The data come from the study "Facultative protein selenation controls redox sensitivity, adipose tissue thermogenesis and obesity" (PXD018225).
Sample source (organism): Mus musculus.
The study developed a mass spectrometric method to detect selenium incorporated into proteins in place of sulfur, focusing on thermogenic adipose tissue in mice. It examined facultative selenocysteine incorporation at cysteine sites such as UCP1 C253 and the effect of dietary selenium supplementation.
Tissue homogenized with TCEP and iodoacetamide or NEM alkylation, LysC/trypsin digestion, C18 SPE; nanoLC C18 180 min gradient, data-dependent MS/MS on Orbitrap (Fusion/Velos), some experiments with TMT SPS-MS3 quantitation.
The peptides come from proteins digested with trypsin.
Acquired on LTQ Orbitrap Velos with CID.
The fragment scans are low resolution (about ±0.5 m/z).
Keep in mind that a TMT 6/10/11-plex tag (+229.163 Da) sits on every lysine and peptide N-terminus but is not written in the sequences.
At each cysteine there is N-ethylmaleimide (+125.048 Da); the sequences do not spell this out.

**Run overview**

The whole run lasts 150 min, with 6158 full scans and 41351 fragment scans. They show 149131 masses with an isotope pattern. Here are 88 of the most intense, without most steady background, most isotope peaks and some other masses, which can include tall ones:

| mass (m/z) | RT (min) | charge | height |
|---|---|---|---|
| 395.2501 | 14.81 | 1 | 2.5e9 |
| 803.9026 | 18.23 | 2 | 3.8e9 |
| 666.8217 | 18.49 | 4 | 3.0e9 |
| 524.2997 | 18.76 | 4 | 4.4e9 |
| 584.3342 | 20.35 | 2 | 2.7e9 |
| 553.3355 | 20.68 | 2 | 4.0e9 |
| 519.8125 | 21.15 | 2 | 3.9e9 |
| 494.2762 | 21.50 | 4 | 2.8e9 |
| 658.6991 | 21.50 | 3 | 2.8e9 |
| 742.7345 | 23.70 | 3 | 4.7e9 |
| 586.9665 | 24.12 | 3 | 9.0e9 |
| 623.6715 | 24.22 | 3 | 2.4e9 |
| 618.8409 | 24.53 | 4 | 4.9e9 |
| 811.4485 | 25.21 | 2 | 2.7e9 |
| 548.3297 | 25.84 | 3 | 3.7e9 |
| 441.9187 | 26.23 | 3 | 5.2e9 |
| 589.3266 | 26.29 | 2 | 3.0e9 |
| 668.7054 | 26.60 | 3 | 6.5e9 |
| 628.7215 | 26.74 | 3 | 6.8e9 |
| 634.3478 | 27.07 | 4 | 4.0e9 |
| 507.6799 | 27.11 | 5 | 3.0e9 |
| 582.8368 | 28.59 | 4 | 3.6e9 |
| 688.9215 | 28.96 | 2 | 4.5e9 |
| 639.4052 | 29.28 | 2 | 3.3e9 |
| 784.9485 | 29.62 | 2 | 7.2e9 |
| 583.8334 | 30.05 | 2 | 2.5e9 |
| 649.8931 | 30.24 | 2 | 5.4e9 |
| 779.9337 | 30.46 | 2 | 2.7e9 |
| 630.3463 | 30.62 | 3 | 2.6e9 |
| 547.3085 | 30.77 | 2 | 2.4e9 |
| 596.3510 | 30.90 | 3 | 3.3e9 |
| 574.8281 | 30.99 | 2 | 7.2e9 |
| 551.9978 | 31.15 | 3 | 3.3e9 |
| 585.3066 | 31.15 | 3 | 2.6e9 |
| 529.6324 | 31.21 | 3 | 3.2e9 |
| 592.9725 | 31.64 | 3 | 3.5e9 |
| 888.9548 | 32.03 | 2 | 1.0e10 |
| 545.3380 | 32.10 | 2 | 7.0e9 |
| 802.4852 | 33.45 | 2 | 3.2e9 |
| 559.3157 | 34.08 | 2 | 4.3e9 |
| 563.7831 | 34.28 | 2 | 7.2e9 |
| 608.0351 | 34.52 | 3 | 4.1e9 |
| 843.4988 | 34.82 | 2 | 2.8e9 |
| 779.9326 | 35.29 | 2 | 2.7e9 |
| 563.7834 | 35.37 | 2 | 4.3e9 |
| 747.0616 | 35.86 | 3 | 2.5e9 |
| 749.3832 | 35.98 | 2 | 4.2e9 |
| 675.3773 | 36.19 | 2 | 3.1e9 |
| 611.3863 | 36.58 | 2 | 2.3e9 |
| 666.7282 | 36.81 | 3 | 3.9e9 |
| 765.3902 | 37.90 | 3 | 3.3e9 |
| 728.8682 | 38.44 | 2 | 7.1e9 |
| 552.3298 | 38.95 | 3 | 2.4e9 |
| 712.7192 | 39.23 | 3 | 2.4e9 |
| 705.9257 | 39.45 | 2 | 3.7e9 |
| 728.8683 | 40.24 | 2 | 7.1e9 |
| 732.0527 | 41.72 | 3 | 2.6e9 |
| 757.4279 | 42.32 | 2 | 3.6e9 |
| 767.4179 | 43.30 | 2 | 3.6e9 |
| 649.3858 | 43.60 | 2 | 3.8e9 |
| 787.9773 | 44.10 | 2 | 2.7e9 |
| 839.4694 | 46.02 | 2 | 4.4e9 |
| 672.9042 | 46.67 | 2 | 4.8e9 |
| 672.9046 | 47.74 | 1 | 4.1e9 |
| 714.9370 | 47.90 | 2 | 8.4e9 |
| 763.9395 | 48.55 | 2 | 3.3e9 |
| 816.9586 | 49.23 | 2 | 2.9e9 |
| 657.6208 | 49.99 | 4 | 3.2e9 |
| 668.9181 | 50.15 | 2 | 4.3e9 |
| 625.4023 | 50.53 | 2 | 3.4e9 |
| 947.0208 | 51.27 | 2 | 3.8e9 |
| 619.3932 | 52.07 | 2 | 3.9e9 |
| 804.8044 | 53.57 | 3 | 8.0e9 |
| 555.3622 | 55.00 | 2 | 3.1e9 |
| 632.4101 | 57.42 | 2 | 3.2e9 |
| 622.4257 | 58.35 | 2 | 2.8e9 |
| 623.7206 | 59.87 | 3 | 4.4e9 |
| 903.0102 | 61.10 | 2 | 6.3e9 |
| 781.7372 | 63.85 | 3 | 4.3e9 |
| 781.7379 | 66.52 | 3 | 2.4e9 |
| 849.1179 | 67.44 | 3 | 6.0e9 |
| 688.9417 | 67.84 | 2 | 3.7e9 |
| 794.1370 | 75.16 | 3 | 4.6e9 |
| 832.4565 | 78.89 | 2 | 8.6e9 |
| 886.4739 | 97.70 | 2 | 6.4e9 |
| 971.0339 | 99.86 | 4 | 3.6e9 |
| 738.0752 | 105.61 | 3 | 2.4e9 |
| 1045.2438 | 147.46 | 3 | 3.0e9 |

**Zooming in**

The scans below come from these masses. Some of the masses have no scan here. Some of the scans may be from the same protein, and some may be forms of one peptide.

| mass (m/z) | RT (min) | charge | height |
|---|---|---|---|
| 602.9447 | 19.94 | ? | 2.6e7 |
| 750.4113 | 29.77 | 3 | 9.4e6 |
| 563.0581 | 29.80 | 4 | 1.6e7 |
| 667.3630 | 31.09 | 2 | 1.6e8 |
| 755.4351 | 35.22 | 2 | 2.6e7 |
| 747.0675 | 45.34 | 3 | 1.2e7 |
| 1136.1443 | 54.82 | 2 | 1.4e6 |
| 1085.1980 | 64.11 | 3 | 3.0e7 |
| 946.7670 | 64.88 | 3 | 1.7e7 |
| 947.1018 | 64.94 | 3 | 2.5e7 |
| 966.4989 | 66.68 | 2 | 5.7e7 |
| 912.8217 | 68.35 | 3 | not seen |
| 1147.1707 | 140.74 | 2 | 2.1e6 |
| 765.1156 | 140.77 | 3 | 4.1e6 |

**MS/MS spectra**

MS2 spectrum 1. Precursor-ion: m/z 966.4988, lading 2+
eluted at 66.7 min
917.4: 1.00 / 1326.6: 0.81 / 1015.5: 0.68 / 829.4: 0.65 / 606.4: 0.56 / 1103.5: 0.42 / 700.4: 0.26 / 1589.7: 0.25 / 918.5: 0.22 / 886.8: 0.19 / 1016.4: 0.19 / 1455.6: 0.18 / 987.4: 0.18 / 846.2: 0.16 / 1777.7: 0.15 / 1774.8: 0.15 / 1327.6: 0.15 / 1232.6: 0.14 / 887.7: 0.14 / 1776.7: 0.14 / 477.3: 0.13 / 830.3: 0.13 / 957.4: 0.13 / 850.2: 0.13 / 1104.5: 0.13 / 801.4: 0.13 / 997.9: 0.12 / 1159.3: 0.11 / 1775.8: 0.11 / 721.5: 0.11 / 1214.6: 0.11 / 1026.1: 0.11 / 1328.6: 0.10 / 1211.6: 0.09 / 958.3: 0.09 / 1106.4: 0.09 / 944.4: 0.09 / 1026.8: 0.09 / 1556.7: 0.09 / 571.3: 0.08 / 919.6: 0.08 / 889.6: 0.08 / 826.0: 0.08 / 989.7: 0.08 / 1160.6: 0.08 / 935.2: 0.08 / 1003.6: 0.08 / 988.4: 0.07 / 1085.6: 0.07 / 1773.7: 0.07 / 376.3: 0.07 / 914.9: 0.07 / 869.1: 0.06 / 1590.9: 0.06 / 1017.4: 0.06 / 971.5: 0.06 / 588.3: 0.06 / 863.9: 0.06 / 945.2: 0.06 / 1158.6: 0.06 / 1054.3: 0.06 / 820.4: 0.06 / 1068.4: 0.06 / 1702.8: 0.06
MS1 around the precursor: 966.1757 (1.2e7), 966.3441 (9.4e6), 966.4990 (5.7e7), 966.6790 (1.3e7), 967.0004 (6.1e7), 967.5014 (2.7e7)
Identified fragments:
ion	m/z
y(1)	376.3
y(2)	477.3
y(3)	606.4
y(4)	721.5
y(5)	820.4
y(6)	917.4
y(7)	1103.5
y(8)	1232.6
y(10)	1589.7
b(2)	571.3
b(3)	700.4
b(4)	829.4
b(5)	1015.5
b(7)	1211.6
b(8)	1326.6
b(9)	1455.6
b(10)	1556.7
y(3)-18	588.3
y(7)-18	1085.6
y(8)-18	1214.6
a(4)	801.4
a(5)	987.4
parent-18^2+	957.4
b(4) isotope	830.3
y(6) isotope	918.5
b(5) isotope	1016.4
y(7) isotope	1104.5
b(8) isotope	1327.6
y(10) isotope	1590.9
Putative peptide: LCEEWPVDETK (prob. 99%)
Protein: Ubiquinol-cytochrome c reductase complex assembly factor 2 (Uqcc2, Q9CQY6)

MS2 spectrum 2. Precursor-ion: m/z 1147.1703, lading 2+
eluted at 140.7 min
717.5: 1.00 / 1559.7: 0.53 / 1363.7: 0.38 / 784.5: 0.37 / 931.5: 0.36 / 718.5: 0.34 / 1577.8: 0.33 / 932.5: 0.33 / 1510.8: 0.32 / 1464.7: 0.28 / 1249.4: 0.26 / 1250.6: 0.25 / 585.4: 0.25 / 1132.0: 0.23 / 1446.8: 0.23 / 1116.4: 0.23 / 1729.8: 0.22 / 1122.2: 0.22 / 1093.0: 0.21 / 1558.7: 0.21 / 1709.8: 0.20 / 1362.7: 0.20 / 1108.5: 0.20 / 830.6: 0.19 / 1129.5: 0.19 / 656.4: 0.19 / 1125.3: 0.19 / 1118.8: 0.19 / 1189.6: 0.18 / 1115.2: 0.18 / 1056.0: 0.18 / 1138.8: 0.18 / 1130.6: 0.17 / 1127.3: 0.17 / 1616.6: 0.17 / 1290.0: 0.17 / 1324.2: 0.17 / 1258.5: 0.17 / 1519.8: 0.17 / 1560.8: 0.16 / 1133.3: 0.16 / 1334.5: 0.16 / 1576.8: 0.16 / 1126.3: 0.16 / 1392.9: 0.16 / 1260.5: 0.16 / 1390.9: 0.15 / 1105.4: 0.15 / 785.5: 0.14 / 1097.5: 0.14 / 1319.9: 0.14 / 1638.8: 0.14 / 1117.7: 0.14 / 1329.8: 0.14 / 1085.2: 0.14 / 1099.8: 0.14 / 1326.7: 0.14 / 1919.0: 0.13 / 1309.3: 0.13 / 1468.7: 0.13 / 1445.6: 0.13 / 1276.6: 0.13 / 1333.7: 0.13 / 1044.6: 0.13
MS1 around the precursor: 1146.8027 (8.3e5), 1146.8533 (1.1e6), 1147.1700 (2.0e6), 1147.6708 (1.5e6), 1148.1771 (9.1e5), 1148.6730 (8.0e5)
Identified fragments:
ion	m/z
y(4)	717.5
y(5)	830.6
y(7)	1044.6
b(3)	585.4
b(4)	656.4
b(5)	784.5
b(8)	1105.4
b(13)	1576.8
b(12)-17	1446.8
b(13)-18	1558.7
y(6) or b(6)	931.5
y(11) or b(11)	1362.7
y(4) isotope	718.5
b(5) isotope	785.5
Putative peptide: ELLAQFSSGSLTLPMLK (prob. 99%)
Protein: Epiplakin (Eppk1, Q8R0W0)

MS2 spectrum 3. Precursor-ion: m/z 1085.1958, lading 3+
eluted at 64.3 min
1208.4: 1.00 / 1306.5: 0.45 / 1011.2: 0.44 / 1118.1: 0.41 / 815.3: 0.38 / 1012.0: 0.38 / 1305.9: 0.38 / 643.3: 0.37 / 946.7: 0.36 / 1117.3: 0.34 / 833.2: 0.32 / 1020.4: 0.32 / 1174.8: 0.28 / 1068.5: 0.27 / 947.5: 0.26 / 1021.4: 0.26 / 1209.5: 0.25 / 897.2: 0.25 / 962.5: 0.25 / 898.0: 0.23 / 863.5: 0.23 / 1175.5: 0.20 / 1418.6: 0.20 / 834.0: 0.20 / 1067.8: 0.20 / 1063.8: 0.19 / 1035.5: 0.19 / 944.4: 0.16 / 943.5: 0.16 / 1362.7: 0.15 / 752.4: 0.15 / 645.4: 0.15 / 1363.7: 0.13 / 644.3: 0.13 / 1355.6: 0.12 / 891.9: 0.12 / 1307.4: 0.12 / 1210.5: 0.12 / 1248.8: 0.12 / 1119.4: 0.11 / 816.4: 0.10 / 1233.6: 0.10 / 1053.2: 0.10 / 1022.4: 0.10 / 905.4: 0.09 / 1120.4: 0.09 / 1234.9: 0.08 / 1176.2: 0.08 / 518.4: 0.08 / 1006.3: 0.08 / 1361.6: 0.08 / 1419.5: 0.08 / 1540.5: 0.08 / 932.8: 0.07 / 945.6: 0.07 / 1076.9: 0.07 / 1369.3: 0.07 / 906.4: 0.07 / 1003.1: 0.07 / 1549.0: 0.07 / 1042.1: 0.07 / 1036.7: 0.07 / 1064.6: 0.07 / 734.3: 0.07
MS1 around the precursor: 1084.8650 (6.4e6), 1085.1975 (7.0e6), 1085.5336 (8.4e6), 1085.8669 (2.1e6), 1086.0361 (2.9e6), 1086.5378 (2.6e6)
Identified fragments:
ion	m/z
y(5)	643.3
y(7)	905.4
y(8)	1020.4
y(9)	1119.4
y(11)	1361.6
b(3)	815.3
b(4)	944.4
b(7)^2+	645.4
b(8)	1418.6
b(10)^2+	833.2
b(11)^2+	897.2
b(12)^2+	946.7
b(13)^2+	1011.2
b(14)^2+	1067.8
b(15)^2+	1117.3
b(18)^2+	1305.9
b(16)^2+ or b(6)	1174.8
y(5) isotope	644.3
b(3) isotope	816.4
b(4) isotope	945.6
y(8) isotope	1021.4
y(9) isotope	1120.4
b(8) isotope	1419.5
Putative peptide: KEVEETDEMDQVELVDFDPNQER via the M+1 peak (prob. 60%) / KEVEETDEMDQVELVDFDPN(+0.98)QER (prob. 10%) / KEVEETDEMDQVELVDFDPNQ(+0.98)ER (prob. 5%)
Protein: DnaJ homolog subfamily A member 1 (Dnaja1, P63037), if the peptide is right

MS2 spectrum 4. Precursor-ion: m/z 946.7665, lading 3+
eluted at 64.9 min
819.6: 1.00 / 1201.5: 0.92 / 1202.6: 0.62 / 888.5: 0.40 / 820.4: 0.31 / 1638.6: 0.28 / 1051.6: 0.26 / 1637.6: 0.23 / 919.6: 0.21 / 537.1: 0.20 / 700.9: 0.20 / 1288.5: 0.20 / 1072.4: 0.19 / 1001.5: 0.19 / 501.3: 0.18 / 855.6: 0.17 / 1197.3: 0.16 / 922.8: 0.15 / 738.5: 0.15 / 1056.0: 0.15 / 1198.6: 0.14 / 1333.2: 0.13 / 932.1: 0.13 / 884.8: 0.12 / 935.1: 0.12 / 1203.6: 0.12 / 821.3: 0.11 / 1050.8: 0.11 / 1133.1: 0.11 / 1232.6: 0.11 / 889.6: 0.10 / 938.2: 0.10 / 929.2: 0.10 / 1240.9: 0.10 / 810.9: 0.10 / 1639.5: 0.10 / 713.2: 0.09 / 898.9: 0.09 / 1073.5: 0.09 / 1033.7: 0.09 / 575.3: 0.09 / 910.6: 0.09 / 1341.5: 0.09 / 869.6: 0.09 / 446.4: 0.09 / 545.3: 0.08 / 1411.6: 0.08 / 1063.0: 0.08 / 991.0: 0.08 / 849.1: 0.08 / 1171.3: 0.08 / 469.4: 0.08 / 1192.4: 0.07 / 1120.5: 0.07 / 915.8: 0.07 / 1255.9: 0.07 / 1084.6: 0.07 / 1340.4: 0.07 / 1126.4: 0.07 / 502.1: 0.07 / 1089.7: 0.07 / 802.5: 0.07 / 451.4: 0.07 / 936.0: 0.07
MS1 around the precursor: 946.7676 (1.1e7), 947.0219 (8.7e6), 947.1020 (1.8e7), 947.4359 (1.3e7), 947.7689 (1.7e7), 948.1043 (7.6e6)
Identified fragments:
ion	m/z
y(4)	446.4
y(5)	575.3
y(6)	738.5
y(7)	869.6
y(10)	1340.4
y(11)	1411.6
y(13)	1637.6
y(13)^2+	819.6
y(15)^2+	919.6
b(3)	545.3
b(6)	888.5
b(7)	1001.5
b(8)	1072.4
b(9)	1201.5
b(16)^2+	1050.8
b(18)^2+	1197.3
y(21)^2+ or b(19)^2+	1240.9
b(6) isotope	889.6
b(8) isotope	1073.5
b(9) isotope	1202.6
y(13) isotope	1638.6
Putative peptide: EGENTQIAEPEACDQMYESLAR (prob. 99%)
Protein: Ubiquinol-cytochrome c reductase complex assembly factor 2 (Uqcc2, Q9CQY6)

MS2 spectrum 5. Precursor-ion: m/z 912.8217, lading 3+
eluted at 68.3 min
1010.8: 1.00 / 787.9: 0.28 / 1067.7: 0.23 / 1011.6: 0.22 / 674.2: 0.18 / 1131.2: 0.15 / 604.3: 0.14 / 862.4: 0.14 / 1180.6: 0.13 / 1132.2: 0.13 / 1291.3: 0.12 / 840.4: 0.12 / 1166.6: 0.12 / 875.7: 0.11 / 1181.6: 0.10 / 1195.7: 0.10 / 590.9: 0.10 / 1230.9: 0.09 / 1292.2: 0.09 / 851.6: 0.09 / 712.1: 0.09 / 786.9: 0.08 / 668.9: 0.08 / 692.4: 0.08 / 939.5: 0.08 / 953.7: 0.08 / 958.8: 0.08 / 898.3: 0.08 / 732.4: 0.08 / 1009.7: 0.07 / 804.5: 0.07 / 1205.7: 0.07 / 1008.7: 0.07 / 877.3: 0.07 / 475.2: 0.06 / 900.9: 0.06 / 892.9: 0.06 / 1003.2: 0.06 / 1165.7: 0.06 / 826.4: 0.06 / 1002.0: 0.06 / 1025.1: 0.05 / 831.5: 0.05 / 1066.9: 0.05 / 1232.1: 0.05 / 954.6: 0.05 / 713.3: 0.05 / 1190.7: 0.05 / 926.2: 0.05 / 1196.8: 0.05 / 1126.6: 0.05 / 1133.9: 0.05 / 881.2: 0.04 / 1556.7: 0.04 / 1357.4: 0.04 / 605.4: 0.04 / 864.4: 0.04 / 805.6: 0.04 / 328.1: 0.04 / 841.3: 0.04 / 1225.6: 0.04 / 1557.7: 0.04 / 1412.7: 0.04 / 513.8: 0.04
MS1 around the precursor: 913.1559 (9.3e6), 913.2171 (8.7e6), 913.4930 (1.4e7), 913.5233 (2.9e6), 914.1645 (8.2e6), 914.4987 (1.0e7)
Identified fragments:
ion	m/z
y(2)	604.3
y(18)^2+	1180.6
b(8)	1126.6
b(17)^3+	712.1
y(4)-17	840.4
b(18)^3+ or y(18)^3+	787.9
b(14)^2+ or y(12)^2+	862.4
y(2) isotope	605.4
y(4)-17 isotope	841.3
Putative peptide: M(+15.99)PASM(+15.99)FSIDNILAARPRCK (prob. 60%)
Protein: Homeobox protein goosecoid (Gsc, Q02591), if the peptide is right

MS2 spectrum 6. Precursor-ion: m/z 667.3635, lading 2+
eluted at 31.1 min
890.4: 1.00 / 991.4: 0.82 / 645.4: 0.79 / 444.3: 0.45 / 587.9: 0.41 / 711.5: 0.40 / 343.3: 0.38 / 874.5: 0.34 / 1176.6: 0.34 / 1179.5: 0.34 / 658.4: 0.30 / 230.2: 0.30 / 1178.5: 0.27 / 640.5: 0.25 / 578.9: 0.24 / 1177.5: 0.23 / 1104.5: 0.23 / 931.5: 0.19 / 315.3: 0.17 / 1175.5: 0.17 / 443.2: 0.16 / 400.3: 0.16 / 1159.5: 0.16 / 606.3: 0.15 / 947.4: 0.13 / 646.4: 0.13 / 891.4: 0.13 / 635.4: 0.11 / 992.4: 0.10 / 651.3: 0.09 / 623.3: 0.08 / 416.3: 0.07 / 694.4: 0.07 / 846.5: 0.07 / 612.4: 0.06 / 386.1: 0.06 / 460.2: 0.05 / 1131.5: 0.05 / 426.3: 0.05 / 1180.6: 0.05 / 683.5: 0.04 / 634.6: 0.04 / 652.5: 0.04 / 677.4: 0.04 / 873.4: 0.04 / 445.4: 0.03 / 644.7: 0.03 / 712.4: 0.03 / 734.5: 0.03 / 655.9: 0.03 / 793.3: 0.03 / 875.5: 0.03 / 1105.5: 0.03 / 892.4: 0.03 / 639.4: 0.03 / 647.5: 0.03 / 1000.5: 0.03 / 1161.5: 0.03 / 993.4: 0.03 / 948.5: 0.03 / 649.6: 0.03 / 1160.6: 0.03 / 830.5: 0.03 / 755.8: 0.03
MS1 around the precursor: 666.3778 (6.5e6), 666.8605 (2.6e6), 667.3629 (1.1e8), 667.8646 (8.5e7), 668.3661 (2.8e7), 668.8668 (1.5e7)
Identified fragments:
ion	m/z
y(3)	460.2
y(4)	623.3
y(5)	694.4
y(6)	793.3
y(7)	890.4
y(8)	991.4
b(1)	343.3
b(2)	444.3
b(4)	640.5
b(5)	711.5
b(6)	874.5
b(7)	931.5
b(8)	1159.5
y(2)-17	386.1
y(3)-17	443.2
y(4)-17	606.3
y(5)-17	677.4
y(7)-17	873.4
b(2)-18	426.3
a(1)	315.3
a(2)	416.3
a(4)	612.4
a(5)	683.5
a(6)	846.5
parent-18^2+	658.4
b(2) isotope	445.4
b(5) isotope	712.4
b(6) isotope	875.5
y(7) isotope	891.4
y(8) isotope	992.4
b(8) isotope	1160.6
Putative peptide: LTPVAYGCR (prob. 99%)
Protein: 6-phosphofructo-2-kinase/fructose-2,6-bisphosphatase 1 (Pfkfb1, P70266)

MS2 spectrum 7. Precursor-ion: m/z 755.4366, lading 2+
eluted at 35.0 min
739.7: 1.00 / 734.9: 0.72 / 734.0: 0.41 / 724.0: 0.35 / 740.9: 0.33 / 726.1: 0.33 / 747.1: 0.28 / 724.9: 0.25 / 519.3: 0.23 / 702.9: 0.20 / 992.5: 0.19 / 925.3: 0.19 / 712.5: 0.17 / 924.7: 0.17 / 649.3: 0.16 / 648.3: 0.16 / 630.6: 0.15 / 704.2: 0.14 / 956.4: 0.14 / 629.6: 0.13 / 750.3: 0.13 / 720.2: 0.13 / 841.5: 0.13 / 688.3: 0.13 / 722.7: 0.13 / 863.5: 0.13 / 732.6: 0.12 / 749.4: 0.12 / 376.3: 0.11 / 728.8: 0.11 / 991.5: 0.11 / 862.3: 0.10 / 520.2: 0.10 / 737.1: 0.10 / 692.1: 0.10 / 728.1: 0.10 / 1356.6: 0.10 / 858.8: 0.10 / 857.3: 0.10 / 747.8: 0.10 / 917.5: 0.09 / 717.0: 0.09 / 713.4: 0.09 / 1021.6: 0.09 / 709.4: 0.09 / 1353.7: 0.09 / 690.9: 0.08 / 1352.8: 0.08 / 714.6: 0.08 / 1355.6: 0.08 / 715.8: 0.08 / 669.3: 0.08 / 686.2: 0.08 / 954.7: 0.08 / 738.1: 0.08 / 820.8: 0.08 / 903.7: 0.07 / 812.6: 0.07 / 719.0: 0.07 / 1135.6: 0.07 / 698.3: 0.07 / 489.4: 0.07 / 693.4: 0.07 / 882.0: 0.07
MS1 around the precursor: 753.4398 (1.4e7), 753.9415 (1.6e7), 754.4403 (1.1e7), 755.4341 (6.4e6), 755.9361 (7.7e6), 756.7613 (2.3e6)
Identified fragments:
ion	m/z
y(2)	489.4
y(4)	749.4
y(6)	991.5
b(3)	519.3
b(4)	648.3
b(7)	1021.6
y(1) or a(2)	376.3
b(3) isotope	520.2
Putative peptide: SSDELPYLK (prob. 65%)
Protein: 6-phosphofructo-2-kinase/fructose-2,6-bisphosphatase 1 (Pfkfb1, P70266), if the peptide is right

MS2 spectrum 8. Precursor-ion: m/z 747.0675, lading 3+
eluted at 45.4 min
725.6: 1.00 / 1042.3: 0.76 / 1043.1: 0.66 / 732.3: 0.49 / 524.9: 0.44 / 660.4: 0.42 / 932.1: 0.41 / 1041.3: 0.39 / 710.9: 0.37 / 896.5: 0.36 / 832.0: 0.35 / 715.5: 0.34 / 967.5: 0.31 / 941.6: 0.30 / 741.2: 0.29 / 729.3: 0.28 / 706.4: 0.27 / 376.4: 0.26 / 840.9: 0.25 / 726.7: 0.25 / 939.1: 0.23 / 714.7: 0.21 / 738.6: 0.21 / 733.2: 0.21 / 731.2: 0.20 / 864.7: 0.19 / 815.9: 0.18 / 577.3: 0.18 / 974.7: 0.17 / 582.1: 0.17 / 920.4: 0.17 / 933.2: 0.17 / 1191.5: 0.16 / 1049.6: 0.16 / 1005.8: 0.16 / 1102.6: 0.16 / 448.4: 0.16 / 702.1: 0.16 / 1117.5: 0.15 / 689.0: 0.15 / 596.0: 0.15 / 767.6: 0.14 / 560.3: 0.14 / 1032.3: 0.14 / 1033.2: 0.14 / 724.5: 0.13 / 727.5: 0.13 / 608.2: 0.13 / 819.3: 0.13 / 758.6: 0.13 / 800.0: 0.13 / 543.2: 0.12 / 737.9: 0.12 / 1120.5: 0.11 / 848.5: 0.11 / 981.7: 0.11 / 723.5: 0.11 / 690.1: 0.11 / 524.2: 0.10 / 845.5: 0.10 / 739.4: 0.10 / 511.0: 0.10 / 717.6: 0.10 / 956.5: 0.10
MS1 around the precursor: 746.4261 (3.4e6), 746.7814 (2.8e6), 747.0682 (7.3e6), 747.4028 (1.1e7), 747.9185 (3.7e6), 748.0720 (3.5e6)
Identified fragments:
ion	m/z
y(4)	448.4
y(5)	577.3
y(6)	706.4
y(7)	819.3
y(8)	920.4
y(9)	1049.6
y(10)	1120.5
y(11)	1191.5
y(15)^2+	941.6
b(5)^2+	524.9
b(8)^2+	660.4
b(9)^2+	710.9
b(10)^2+	767.6
b(11)^2+	832.0
b(12)^2+	896.5
b(13)^2+	932.1
b(14)^2+	967.5
b(9)-18^2+	702.1
b(6)^2+ or y(5)-17	560.3
parent-18^3+	741.2
Putative peptide: QGKFEAAETLEEAAMR (prob. 99%)
Protein: Kinesin light chain 1 (Klc1, O88447)

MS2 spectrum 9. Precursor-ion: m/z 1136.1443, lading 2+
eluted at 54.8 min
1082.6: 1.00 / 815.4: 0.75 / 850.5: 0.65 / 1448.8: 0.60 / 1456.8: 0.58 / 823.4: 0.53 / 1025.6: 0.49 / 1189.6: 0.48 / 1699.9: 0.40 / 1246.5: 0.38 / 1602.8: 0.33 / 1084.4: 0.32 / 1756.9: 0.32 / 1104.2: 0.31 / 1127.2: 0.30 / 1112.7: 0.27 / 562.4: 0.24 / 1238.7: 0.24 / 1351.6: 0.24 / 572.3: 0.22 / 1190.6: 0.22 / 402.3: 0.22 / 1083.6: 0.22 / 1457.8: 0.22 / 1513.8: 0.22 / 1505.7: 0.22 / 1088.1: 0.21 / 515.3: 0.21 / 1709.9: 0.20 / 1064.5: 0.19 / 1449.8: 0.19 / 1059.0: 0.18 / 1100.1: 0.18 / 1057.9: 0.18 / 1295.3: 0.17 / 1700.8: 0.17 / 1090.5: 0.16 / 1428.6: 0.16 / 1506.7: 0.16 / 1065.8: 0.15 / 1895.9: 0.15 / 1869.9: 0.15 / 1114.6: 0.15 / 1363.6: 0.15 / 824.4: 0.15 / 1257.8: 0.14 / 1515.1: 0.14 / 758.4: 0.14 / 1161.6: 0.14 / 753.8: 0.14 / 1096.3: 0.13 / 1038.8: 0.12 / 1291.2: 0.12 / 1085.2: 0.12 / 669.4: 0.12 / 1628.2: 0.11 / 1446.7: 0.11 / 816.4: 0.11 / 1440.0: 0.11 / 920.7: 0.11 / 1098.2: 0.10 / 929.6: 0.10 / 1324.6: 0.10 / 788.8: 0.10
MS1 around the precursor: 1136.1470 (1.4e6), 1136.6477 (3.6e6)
Identified fragments:
ion	m/z
y(3)	562.4
y(5)	758.4
y(6)	815.4
y(8)	1025.6
y(9)	1082.6
y(11)	1238.7
y(12)	1351.6
y(13)	1448.8
y(14)	1505.7
y(14)^2+	753.8
y(15)	1602.8
y(16)	1699.9
y(16)^2+	850.5
y(17)	1756.9
y(18)	1869.9
b(2)	402.3
b(3)	515.3
b(4)	572.3
b(5)	669.4
b(7)	823.4
b(10)	1090.5
b(11)	1189.6
b(12)	1246.5
b(14)	1456.8
b(15)	1513.8
b(17)	1709.9
b(19)	1895.9
y(9)-18	1064.5
a(11)	1161.6
parent-18^2+	1127.2
y(6) isotope	816.4
b(7) isotope	824.4
y(9) isotope	1083.6
b(11) isotope	1190.6
y(13) isotope	1449.8
b(14) isotope	1457.8
y(14) isotope	1506.7
y(16) isotope	1700.8
Putative peptide: GDIGPPGPP(+15.99)GVGPIGPVGEK (prob. 90%)
Protein: Collagen alpha-1(IV) chain (Col4a1, P02463)

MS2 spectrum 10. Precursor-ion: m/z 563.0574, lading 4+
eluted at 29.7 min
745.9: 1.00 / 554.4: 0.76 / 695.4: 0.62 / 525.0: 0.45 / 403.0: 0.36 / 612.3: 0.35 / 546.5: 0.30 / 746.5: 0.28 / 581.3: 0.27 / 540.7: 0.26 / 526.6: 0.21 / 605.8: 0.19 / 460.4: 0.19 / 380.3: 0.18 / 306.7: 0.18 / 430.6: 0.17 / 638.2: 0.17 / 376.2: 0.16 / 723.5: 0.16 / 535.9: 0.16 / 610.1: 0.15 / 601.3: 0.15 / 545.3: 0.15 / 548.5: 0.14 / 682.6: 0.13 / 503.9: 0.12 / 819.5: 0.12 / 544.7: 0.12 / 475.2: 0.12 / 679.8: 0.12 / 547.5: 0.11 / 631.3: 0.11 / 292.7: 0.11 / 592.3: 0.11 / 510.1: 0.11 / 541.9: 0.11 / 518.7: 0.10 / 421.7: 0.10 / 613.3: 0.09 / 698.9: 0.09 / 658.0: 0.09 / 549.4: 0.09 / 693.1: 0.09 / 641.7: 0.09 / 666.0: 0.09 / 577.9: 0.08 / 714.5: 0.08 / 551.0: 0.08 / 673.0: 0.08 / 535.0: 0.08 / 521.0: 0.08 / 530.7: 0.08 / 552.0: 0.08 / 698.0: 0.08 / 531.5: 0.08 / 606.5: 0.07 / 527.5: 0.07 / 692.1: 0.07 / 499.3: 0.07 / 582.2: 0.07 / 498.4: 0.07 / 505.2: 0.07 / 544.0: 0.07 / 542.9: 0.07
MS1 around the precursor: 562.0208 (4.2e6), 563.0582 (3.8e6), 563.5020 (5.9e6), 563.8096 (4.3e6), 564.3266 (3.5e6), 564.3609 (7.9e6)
Identified fragments:
ion	m/z
y(1)	376.2
y(3)^2+	403.0
y(5)^2+	525.0
y(6)^2+	581.3
y(7)^2+	695.4
y(8)^2+	745.9
y(9)^2+	819.5
b(2)	475.2
b(3)	612.3
b(3)^2+	306.7
b(4)^2+	380.3
b(6)^2+	544.7
b(7)^2+	601.3
b(8)^2+	666.0
b(9)^2+	723.5
b(3) isotope	613.3
Putative peptide: MNHFTCLEDAKK (prob. 99%)
Protein: Protein mono-ADP-ribosyltransferase PARP3 (Parp3, Q3ULW8)

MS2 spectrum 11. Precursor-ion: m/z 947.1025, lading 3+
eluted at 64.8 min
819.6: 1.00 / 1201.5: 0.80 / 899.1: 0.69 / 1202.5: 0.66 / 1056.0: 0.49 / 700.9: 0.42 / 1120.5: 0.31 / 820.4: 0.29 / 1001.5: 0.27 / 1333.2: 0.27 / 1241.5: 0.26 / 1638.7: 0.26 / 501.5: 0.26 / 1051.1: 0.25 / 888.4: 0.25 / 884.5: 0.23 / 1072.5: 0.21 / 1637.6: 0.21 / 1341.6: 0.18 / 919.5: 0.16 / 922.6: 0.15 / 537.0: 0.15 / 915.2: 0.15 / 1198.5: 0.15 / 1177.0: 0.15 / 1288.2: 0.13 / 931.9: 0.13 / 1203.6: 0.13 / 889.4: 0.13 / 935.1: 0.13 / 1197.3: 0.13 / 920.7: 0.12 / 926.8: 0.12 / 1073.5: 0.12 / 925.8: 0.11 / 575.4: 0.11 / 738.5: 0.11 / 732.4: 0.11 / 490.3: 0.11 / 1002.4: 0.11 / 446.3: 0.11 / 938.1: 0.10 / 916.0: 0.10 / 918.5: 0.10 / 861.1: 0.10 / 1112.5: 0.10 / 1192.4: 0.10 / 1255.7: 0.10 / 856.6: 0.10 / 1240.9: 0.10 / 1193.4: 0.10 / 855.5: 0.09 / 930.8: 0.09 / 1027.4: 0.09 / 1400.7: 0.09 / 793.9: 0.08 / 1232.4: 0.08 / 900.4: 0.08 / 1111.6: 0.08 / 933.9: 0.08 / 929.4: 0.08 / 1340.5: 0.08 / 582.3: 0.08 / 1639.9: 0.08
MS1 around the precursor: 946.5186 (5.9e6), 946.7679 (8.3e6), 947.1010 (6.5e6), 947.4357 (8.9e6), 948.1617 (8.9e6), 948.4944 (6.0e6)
Identified fragments:
ion	m/z
y(4)	446.3
y(6)	738.5
y(9)	1112.5
y(10)	1340.5
y(13)	1637.6
y(13)^2+	819.6
y(15)^2+	919.5
b(6)	888.4
b(7)	1001.5
b(8)	1072.5
b(9)	1201.5
b(16)^2+	1051.1
b(18)^2+	1197.3
b(20)-18^2+	1288.2
a(5)	732.4
y(21)^2+ or b(19)^2+	1240.9
b(6) isotope	889.4
b(7) isotope	1002.4
b(8) isotope	1073.5
b(9) isotope	1202.5
y(13) isotope	1638.7
Putative peptide: EGENTQIAEPEACDQMYESLAR via the M+1 peak (prob. 90%)
Protein: Ubiquinol-cytochrome c reductase complex assembly factor 2 (Uqcc2, Q9CQY6)

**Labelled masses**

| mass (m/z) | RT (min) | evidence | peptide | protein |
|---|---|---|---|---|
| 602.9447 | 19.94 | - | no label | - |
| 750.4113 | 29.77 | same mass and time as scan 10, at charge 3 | MNHFTCLEDAKK | Parp3 |
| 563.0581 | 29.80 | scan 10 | MNHFTCLEDAKK | Parp3 |
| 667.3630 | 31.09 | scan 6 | LTPVAYGCR | Pfkfb1 |
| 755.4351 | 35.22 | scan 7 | SSDELPYLK (uncertain) | Pfkfb1, if the peptide is right |
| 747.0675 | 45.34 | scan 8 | QGKFEAAETLEEAAMR | Klc1 |
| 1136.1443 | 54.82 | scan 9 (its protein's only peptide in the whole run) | GDIGPPGPP(+15.99)GVGPIGPVGEK | Col4a1 (rests on one peptide) |
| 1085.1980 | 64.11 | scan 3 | KEVEETDEMDQVELVDFDPNQER via the M+1 peak (uncertain) | Dnaja1, if the peptide is right |
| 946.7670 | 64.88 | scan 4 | EGENTQIAEPEACDQMYESLAR | Uqcc2 |
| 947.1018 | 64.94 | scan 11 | EGENTQIAEPEACDQMYESLAR via the M+1 peak | Uqcc2 |
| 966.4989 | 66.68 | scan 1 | LCEEWPVDETK | Uqcc2 |
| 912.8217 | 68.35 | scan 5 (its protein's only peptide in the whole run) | M(+15.99)PASM(+15.99)FSIDNILAARPRCK (uncertain) | Gsc, if the peptide is right (rests on one peptide) |
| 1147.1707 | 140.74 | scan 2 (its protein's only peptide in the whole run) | ELLAQFSSGSLTLPMLK | Eppk1 (rests on one peptide) |
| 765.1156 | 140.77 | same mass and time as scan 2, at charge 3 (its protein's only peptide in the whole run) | ELLAQFSSGSLTLPMLK | Eppk1 (rests on one peptide) |

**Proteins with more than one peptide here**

- Scans 1, 4 and 11: 2 peptides of Ubiquinol-cytochrome c reductase complex assembly factor 2 (Uqcc2, Q9CQY6). These scans cover residues 12-22 and 41-62 of its 136 residues.